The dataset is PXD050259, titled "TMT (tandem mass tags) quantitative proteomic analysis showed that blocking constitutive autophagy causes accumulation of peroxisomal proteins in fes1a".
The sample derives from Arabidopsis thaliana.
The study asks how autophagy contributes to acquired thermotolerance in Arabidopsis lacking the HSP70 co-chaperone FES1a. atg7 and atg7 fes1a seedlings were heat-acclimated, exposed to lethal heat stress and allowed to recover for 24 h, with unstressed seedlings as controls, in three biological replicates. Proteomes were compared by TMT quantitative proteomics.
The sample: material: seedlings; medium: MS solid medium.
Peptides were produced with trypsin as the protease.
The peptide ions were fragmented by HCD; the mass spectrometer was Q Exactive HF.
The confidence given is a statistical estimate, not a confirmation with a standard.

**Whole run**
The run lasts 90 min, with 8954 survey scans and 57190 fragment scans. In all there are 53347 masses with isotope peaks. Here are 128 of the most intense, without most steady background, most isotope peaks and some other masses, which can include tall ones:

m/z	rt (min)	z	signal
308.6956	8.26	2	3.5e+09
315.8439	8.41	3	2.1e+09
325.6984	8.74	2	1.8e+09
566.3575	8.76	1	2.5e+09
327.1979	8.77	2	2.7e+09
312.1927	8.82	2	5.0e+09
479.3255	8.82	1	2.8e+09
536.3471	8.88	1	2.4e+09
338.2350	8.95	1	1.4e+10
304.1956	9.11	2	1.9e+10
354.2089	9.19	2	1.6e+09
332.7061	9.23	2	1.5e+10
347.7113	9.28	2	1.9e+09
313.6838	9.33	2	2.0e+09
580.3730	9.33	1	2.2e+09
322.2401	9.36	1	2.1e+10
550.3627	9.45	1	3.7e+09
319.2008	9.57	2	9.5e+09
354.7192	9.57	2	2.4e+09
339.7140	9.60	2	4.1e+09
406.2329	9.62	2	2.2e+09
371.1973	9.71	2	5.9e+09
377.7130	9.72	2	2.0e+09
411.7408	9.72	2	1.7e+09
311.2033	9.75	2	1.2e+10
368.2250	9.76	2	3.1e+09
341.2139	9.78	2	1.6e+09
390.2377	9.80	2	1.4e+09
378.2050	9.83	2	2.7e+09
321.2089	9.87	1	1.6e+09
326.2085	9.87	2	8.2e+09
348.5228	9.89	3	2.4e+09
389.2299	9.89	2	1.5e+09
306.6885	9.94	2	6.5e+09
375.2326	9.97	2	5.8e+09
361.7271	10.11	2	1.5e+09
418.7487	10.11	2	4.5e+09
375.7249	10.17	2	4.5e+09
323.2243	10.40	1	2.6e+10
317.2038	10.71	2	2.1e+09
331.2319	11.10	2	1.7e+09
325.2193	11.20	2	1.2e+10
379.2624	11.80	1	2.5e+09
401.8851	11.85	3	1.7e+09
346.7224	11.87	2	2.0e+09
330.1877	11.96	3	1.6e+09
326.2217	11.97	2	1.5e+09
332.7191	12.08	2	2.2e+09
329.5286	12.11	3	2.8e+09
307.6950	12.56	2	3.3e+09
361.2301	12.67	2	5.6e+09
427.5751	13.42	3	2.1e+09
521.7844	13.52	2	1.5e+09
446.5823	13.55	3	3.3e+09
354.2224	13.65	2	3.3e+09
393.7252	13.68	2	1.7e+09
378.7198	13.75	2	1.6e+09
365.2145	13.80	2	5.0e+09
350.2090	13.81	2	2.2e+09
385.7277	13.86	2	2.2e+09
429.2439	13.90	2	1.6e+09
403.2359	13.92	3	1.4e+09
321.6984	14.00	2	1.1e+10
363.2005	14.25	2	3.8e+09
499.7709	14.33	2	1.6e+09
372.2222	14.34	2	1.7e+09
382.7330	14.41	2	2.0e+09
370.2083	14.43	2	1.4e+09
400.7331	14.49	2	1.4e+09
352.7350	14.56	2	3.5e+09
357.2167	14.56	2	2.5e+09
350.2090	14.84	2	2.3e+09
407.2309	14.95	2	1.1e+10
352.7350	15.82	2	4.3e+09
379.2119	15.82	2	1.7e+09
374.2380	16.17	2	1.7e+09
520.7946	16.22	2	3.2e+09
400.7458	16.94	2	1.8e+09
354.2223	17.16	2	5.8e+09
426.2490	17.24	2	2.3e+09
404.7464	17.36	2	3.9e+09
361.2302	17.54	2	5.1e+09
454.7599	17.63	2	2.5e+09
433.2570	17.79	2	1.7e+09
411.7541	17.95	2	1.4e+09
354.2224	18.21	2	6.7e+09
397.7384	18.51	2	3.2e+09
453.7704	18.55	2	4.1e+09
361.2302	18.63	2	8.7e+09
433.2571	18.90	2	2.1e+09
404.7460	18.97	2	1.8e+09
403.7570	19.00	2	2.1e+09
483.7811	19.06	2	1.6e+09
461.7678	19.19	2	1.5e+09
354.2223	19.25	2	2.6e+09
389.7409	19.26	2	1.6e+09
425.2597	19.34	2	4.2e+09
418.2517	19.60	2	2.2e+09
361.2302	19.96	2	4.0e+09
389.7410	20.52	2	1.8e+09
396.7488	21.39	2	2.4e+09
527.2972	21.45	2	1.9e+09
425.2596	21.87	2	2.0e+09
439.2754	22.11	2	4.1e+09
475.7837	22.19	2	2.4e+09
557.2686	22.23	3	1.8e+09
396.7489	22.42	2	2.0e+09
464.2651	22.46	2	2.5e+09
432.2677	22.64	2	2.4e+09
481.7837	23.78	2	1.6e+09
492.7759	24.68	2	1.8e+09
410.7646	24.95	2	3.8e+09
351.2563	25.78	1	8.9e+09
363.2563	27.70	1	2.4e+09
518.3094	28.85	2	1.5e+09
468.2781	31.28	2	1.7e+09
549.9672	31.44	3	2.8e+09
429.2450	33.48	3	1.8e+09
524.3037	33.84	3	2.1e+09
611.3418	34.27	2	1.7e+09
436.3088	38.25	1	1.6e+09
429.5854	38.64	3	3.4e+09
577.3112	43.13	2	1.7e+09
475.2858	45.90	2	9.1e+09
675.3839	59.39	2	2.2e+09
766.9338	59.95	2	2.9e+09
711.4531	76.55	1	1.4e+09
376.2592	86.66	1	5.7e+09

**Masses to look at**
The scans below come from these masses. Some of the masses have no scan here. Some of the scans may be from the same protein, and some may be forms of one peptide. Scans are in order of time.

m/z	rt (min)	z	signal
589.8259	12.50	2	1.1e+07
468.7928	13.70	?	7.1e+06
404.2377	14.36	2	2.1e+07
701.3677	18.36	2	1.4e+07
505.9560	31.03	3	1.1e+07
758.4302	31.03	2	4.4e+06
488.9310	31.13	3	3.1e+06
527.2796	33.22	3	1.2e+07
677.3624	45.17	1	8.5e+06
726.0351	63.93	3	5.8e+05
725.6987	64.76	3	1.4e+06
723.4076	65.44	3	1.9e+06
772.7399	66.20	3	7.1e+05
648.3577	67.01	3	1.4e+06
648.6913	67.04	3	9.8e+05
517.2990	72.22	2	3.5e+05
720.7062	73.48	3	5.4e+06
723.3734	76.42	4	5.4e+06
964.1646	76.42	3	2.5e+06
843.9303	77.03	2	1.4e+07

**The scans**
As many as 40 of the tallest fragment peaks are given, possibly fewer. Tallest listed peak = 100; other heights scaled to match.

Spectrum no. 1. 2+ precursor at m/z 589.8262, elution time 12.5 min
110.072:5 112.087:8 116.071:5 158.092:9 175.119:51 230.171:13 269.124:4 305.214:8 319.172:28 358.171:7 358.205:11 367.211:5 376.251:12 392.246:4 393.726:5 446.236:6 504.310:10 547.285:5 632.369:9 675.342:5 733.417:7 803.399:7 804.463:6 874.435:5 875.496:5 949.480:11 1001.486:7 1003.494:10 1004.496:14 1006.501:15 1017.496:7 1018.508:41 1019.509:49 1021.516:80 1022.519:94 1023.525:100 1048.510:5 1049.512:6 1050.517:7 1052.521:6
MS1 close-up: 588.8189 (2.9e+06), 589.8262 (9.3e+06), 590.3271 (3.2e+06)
Labelled peaks:
175.119 → y1+
446.236 → y4+
547.285 → y5+
675.342 → y6+
803.399 → y7+
376.251 → b1+
504.310 → b2+
632.369 → b3+
733.417 → b4+
875.496 → b6+
158.092 → y1-NH3+
358.171 → y3-NH3+
112.087 → imm(R-NH3)
305.214 → whole tag
Peptide: (+304.21)-AQQTAAER (prob. 0.99)
From: Syntaxin-22 (SYP22, P93654)

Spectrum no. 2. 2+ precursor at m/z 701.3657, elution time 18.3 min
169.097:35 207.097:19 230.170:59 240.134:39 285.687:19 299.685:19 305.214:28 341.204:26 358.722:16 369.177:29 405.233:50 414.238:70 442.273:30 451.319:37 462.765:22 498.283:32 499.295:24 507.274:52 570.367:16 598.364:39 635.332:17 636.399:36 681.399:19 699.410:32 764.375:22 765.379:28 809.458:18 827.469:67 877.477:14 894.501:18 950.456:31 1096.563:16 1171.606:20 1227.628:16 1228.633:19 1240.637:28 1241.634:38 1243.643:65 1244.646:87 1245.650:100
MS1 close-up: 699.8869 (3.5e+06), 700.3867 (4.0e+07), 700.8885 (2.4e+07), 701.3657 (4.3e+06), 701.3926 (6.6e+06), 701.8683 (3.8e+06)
Labelled peaks:
207.097 → y2+
442.273 → b1+
499.295 → b2+
598.364 → b3+
699.410 → b4+
827.469 → b5+
414.238 → b5++
462.765 → b6++
498.283 → b7++
681.399 → b4-H2O+
809.458 → b5-H2O+
405.233 → b5-H2O++
570.367 → a3+
240.134 → int. PAA
369.177 → int. PAAE
305.214 → whole tag
Peptide: (+304.21)-HGVTQPAAETS (prob. 0.99)
From: Proteasome subunit alpha type-4-A (PAC1, O81148) (or a close relative)

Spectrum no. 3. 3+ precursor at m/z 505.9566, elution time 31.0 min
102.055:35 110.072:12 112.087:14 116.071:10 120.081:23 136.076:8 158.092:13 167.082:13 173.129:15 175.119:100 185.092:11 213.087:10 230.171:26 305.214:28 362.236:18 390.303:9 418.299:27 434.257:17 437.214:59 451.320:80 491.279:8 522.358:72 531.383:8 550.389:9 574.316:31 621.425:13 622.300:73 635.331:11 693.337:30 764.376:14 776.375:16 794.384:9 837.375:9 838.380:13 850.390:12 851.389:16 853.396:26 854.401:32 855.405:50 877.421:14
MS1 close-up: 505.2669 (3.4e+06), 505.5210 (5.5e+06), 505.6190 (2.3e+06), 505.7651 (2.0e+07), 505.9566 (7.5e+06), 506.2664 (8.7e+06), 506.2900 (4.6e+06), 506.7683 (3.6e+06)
Labelled peaks:
451.320 → y1+
522.358 → y2+
621.425 → y3+
622.300 → b3+
693.337 → b4+
794.384 → b5+
776.375 → b5-H2O+
877.421 → b6-H2O+
305.214 → whole tag
Peptide: (+304.21)-SDDATTVAK(+304.21) (prob. 0.99)
From: WPP domain-containing protein 2 (WPP2, Q9C500)

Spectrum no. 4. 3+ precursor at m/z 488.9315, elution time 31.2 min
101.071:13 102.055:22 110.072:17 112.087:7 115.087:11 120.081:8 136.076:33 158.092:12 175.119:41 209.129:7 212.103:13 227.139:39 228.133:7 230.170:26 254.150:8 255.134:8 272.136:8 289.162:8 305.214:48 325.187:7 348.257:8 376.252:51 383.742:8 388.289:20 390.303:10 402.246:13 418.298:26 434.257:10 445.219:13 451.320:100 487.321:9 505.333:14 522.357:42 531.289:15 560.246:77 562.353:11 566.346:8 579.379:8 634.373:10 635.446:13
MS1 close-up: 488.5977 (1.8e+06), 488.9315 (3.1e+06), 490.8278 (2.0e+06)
Labelled peaks:
175.119 → y1+
289.162 → y2+
402.246 → y3+
531.289 → y4+
418.298 → b1+
505.333 → b2+
634.373 → b3+
158.092 → y1-NH3+
272.136 → y2-NH3+
487.321 → b2-H2O+
390.303 → a1+
101.071 → imm(Q)
102.055 → imm(E)
112.087 → imm(R-NH3)
305.214 → whole tag
Peptide: (+304.21)-LSENGQEINR at M+1 (prob. 0.98)
From: Oleoyl-acyl carrier protein thioesterase 2, chloroplastic (FATA2, Q9SV64)

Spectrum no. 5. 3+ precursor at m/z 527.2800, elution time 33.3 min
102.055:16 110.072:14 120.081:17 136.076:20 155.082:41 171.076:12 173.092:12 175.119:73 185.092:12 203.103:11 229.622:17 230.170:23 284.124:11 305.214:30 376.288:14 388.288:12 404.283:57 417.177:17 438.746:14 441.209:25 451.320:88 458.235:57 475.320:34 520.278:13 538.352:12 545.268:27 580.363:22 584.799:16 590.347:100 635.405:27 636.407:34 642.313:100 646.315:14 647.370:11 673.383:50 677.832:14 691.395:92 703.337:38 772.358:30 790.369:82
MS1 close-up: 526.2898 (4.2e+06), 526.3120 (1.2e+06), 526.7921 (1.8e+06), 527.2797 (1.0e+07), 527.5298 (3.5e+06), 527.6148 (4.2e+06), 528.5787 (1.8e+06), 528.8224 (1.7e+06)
Labelled peaks:
175.119 → y1+
458.235 → y4+
229.622 → y4++
545.268 → y5+
646.315 → y6+
703.337 → y7+
790.369 → y8+
404.283 → b1+
475.320 → b2+
590.347 → b3+
691.395 → b4+
441.209 → y4-NH3+
772.358 → y8-H2O+
673.383 → b4-H2O+
376.288 → a1+
185.092 → int. SP
284.124 → int. PAD
305.214 → whole tag
Peptide: (+304.21)-VADTVSGTSPADR (prob. 0.99)
From: Oleoyl-acyl carrier protein thioesterase 2, chloroplastic (FATA2, Q9SV64)

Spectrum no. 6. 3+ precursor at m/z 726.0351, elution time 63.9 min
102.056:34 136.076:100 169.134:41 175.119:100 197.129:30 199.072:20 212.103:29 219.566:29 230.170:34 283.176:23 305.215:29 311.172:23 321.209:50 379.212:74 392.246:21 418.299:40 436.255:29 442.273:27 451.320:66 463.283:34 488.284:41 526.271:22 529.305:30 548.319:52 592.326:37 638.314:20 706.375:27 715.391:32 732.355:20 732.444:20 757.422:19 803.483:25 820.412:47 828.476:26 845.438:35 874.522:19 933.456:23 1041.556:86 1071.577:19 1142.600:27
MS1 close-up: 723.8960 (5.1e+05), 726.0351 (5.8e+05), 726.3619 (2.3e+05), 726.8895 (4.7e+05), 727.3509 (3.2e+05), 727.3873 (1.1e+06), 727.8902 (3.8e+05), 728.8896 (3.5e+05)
Labelled peaks:
175.119 → y1+
488.284 → y4+
732.355 → y6+
845.438 → y7+
1041.556 → y9+
1142.600 → y10+
442.273 → b1+
529.305 → b2+
757.422 → b4+
379.212 → b4++
102.056 → imm(E)
305.215 → whole tag
Peptide: (+304.21)-HSIDM(+15.99)ETPVLEDALER at M+1 (prob. 0.99)
From: Cystine lyase CORI3 (CORI3, Q9SUR6)

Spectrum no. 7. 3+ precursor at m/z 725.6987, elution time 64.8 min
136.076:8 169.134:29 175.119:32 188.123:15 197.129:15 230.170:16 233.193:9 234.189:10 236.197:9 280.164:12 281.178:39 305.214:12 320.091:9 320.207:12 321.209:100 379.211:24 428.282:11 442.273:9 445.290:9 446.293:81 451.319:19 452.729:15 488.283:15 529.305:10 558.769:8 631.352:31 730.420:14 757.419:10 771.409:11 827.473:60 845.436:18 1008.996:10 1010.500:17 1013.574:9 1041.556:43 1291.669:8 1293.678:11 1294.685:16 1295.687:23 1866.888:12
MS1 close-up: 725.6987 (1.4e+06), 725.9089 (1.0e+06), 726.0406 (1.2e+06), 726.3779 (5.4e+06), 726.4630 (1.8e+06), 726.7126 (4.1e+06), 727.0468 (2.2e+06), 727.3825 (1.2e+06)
Labelled peaks:
175.119 → y1+
488.283 → y4+
845.436 → y7+
1041.556 → y9+
442.273 → b1+
529.305 → b2+
757.419 → b4+
379.211 → b4++
452.729 → b5++
558.769 → b7-H2O++
305.214 → whole tag
Peptide: (+304.21)-HSIDM(+15.99)ETPVLEDALER (prob. 0.90)
From: Cystine lyase CORI3 (CORI3, Q9SUR6)

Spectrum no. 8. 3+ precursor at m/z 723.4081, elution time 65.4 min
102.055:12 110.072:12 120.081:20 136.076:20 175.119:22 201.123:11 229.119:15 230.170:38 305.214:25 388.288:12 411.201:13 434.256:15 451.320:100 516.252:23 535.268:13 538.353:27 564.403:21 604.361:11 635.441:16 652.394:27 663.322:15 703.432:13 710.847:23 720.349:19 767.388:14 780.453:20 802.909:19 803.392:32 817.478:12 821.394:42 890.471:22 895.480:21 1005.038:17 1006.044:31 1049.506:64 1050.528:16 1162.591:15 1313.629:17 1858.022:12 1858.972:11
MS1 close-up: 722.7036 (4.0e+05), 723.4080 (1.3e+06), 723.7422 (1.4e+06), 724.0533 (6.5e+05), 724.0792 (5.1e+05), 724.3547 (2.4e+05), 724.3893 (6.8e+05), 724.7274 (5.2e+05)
Labelled peaks:
451.320 → y1+
564.403 → y2+
635.441 → y3+
817.478 → y12++
535.268 → b2+
710.847 → b10++
767.388 → b11++
802.909 → b12++
102.055 → imm(E)
305.214 → whole tag
Peptide: (+304.21)-DDATREEAVELALK(+304.21) (prob. 0.90)
From: Proteasome subunit alpha type-4-A (PAC1, O81148)
Looks chimeric with: (+304.21)-ENDGTIDLIDGANSK(+304.21) (3+), giving y2+ 538.353, y3+ 652.394, b3+ 663.322, b4+ 720.349, y5+ 780.453, b5+ 821.394, y6+ 895.480, b7+ 1049.506, b8+ 1162.591

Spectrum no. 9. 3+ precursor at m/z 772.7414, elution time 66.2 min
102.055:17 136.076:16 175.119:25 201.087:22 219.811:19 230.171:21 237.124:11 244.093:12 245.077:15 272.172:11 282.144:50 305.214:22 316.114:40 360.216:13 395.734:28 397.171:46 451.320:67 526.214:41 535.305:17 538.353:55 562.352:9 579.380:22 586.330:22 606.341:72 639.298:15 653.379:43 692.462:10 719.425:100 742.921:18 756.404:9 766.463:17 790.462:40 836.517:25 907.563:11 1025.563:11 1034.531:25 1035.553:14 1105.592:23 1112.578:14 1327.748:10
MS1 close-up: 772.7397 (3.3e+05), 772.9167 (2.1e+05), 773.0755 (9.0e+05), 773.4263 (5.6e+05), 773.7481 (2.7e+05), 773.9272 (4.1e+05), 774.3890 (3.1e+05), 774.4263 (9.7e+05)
Labelled peaks:
451.320 → y1+
538.353 → y2+
653.379 → y3+
766.463 → y4+
1112.578 → y8+
535.305 → b2+
606.341 → b3+
719.425 → b4+
790.462 → b5+
1034.531 → b7+
201.087 → int. EA
245.077 → int. ED
316.114 → int. AED
102.055 → imm(E)
305.214 → whole tag
Peptide: (+304.21)-TEALAEDAVSGSDLDSK(+304.21) (prob. 0.99)
From: Phosphatidate phosphatase PAH2 (PAH2, Q9FMN2)

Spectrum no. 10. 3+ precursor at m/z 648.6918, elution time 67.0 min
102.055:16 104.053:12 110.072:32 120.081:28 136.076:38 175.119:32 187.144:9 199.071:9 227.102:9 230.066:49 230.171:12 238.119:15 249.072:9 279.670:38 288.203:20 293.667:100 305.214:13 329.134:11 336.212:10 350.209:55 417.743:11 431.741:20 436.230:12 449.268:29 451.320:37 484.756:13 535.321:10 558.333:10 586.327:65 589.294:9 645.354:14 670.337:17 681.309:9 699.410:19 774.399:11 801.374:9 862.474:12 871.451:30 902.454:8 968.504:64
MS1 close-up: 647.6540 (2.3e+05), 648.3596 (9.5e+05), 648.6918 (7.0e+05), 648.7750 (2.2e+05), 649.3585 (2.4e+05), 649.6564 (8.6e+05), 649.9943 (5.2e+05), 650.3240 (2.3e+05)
Labelled peaks:
175.119 → y1+
288.203 → y2+
645.354 → y5+
774.399 → y6+
871.451 → y7+
436.230 → y7++
968.504 → y8+
484.756 → y8++
449.268 → b2+
586.327 → b3+
293.667 → b3++
699.410 → b4+
350.209 → b4++
862.474 → b5+
431.741 → b5++
558.333 → a3+
227.102 → int. PE
681.309 → int. PPEVEE
102.055 → imm(E)
110.072 → imm(H)
136.076 → imm(Y)
305.214 → whole tag
Peptide: (+304.21)-SGHLYIPPEVEEIR at M+1 (prob. 0.99)
From: Ureidoglycolate hydrolase (At2g35810, A0A654EZ82)

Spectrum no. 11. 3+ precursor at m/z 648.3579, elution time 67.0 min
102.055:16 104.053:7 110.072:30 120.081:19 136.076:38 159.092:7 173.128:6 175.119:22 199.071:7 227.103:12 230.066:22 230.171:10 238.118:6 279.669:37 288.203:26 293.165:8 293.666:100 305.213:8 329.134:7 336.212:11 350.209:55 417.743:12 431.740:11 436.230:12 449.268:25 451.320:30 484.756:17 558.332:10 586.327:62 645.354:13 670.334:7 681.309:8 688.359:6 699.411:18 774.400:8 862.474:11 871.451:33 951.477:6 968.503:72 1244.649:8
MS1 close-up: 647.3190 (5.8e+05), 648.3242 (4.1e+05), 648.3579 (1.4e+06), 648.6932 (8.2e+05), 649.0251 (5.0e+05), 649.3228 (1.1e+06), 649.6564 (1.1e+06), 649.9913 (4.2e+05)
Labelled peaks:
175.119 → y1+
288.203 → y2+
645.354 → y5+
774.400 → y6+
871.451 → y7+
436.230 → y7++
968.503 → y8+
484.756 → y8++
1244.649 → y10+
449.268 → b2+
586.327 → b3+
293.666 → b3++
699.411 → b4+
350.209 → b4++
862.474 → b5+
431.740 → b5++
951.477 → y8-NH3+
558.332 → a3+
227.103 → int. PE
681.309 → int. PPEVEE
102.055 → imm(E)
110.072 → imm(H)
136.076 → imm(Y)
305.213 → whole tag
Peptide: (+304.21)-SGHLYIPPEVEEIR (prob. 0.99)
From: Ureidoglycolate hydrolase (At2g35810, A0A654EZ82)

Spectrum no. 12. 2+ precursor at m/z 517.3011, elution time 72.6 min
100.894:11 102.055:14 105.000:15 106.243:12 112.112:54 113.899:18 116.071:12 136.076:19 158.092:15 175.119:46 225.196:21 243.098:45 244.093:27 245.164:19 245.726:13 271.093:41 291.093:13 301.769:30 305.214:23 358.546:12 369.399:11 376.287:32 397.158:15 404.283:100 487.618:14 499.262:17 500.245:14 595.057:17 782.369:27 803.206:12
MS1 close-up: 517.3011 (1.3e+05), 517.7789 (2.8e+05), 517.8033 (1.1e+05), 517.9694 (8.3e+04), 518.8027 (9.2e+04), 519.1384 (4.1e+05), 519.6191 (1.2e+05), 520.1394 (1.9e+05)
Labelled peaks: no assignments
Peptide: no confident match

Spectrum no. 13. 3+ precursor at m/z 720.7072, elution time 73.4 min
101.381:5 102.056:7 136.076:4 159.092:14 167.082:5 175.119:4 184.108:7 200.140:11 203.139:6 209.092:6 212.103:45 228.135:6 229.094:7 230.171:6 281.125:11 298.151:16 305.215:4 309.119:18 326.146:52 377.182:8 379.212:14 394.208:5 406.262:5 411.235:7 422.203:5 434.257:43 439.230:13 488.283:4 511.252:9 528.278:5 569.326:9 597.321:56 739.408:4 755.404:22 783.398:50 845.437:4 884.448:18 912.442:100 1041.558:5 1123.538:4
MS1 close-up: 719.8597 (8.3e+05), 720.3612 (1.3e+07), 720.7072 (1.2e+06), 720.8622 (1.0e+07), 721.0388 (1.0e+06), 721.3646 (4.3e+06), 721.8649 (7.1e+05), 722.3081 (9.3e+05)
Labelled peaks:
175.119 → y1+
488.283 → y4+
845.437 → y7+
1041.558 → y9+
379.212 → b4++
739.408 → b4-H2O+
102.056 → imm(E)
305.215 → whole tag
Peptide: (+304.21)-HSIDMETPVLEDALER at M+1 (prob. 0.60)
From: Cystine lyase CORI3 (CORI3, Q9SUR6), if the peptide is right

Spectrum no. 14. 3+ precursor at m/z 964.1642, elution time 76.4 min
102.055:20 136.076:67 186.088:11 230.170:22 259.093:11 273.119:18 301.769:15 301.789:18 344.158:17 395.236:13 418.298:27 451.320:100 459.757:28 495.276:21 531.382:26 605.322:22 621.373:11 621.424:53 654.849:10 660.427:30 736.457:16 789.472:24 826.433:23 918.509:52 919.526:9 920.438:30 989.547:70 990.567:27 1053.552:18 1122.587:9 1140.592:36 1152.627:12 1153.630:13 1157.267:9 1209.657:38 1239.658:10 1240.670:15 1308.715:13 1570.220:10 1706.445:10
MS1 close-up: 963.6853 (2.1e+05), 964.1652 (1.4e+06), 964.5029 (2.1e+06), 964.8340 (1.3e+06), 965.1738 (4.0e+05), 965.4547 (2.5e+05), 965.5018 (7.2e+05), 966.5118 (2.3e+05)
Labelled peaks:
451.320 → y1+
621.424 → y3+
736.457 → y4+
1053.552 → y7+
1140.592 → y8+
1239.658 → y9+
418.298 → b1+
531.382 → b2+
660.427 → b3+
789.472 → b4+
918.509 → b5+
989.547 → b6+
1152.627 → b7+
1308.715 → b9+
186.088 → int. NA
259.093 → int. EE
273.119 → int. ASN
344.158 → int. ASNA
102.055 → imm(E)
136.076 → imm(Y)
1153.630 → b7+ isotope
Peptide: (+304.21)-LIEEEAYGVASNAVSSDDDGIK(+304.21) (prob. 0.99)
From: WPP domain-containing protein 2 (WPP2, Q9C500)

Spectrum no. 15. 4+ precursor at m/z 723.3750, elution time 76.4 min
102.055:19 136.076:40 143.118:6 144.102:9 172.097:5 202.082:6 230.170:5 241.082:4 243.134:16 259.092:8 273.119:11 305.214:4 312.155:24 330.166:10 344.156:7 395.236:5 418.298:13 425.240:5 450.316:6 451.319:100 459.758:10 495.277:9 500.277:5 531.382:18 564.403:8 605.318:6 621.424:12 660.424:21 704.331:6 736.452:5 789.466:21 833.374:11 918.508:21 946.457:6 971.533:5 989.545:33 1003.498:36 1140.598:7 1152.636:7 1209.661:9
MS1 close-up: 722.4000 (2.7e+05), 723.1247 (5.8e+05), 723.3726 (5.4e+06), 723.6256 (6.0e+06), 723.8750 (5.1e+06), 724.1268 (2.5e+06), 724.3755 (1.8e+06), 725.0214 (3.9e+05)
The same neutral mass as scan 14, in a different charge state and at about the same time. The peaks in common include that scan's b2+, b3+, b4+, b5+, b6+, y1+, y3+ and y4+.
Labelled peaks:
451.319 → y1+
564.403 → y2+
621.424 → y3+
736.452 → y4+
418.298 → b1+
531.382 → b2+
660.424 → b3+
789.466 → b4+
918.508 → b5+
989.545 → b6+
971.533 → b6-H2O+
202.082 → int. SN
241.082 → int. EE-H2O
243.134 → int. IE
259.092 → int. EE
273.119 → int. ASN
344.156 → int. ASNA
102.055 → imm(E)
136.076 → imm(Y)
305.214 → whole tag
Peptide: (+304.21)-LIEEEAYGVASNAVSSDDDGIK(+304.21) (prob. 0.90)
From: WPP domain-containing protein 2 (WPP2, Q9C500)

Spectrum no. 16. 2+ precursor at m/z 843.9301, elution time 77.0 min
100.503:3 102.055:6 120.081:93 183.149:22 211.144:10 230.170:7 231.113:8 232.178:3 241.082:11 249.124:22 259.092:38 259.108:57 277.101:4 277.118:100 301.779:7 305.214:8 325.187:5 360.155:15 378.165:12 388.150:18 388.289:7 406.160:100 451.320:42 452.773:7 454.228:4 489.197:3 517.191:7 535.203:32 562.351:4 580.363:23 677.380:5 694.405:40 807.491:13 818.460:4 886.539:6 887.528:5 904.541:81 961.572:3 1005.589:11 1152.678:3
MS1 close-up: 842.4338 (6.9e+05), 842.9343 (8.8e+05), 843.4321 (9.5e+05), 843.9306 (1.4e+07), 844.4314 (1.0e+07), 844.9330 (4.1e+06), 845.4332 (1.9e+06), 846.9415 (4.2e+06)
Labelled peaks:
451.320 → y1+
580.363 → y2+
694.405 → y3+
807.491 → y4+
904.541 → y5+
452.773 → y5++
1005.589 → y6+
277.118 → b2+
406.160 → b3+
535.203 → b4+
562.351 → y2-H2O+
677.380 → y3-NH3+
886.539 → y5-H2O+
259.108 → b2-H2O+
388.150 → b3-H2O+
517.191 → b4-H2O+
102.055 → a1+
249.124 → a2+
378.165 → a3+
183.149 → int. PL-CO
211.144 → int. PL
241.082 → int. EE-H2O
259.092 → int. EE
325.187 → int. PLN
454.228 → int. PLNE
120.081 → imm(F)
305.214 → whole tag
Peptide: (+42.01)-SFEEFTPLNEK(+304.21) (prob. 0.99)
From: Methylthioribose kinase (MTK, Q9C6D2)

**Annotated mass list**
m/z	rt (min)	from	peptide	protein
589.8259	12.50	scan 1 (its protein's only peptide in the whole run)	(+304.21)-AQQTAAER	SYP22 (rests on one peptide)
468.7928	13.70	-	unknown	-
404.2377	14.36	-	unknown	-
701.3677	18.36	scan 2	(+304.21)-HGVTQPAAETS	PAC1 (or a close relative)
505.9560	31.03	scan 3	(+304.21)-SDDATTVAK(+304.21)	WPP2
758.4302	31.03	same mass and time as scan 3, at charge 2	(+304.21)-SDDATTVAK(+304.21)	WPP2
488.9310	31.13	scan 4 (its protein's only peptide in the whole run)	(+304.21)-LSENGQEINR at M+1	FATA2 (rests on one peptide)
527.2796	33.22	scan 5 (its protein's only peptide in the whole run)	(+304.21)-VADTVSGTSPADR	FATA2 (rests on one peptide)
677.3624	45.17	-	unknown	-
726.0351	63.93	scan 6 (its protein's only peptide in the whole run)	(+304.21)-HSIDM(+15.99)ETPVLEDALER at M+1	CORI3 (rests on one peptide)
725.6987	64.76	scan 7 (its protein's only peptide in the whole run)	(+304.21)-HSIDM(+15.99)ETPVLEDALER	CORI3 (rests on one peptide)
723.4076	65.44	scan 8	(+304.21)-DDATREEAVELALK(+304.21)	PAC1
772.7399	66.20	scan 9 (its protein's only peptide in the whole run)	(+304.21)-TEALAEDAVSGSDLDSK(+304.21)	PAH2 (rests on one peptide)
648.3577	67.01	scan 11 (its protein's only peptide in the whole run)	(+304.21)-SGHLYIPPEVEEIR	Ureidoglycolate hydrolase (A0A654EZ82) (rests on one peptide)
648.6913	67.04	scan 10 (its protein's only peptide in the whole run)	(+304.21)-SGHLYIPPEVEEIR at M+1	Ureidoglycolate hydrolase (A0A654EZ82) (rests on one peptide)
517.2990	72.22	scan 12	unknown	-
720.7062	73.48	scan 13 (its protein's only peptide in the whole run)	(+304.21)-HSIDMETPVLEDALER at M+1 (uncertain)	CORI3, if the peptide is right (rests on one peptide)
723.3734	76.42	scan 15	(+304.21)-LIEEEAYGVASNAVSSDDDGIK(+304.21)	WPP2
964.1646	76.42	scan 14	(+304.21)-LIEEEAYGVASNAVSSDDDGIK(+304.21)	WPP2
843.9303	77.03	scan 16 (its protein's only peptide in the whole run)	(+42.01)-SFEEFTPLNEK(+304.21)	MTK (rests on one peptide)

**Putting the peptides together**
- Scans 2 and 8: 2 peptides of Proteasome subunit alpha type-4-A (PAC1, O81148). These scans cover residues 181-194 and 240-250 of its 250 residues. 1 of the peptides could also come from a close relative.
- Scans 3, 14 and 15: 2 peptides of WPP domain-containing protein 2 (WPP2, Q9C500). These scans cover residues 94-124 of its 180 residues.
- Scans 4 and 5: 2 peptides of Oleoyl-acyl carrier protein thioesterase 2, chloroplastic (FATA2, Q9SV64). These scans cover residues 58-70 and 347-356 of its 367 residues.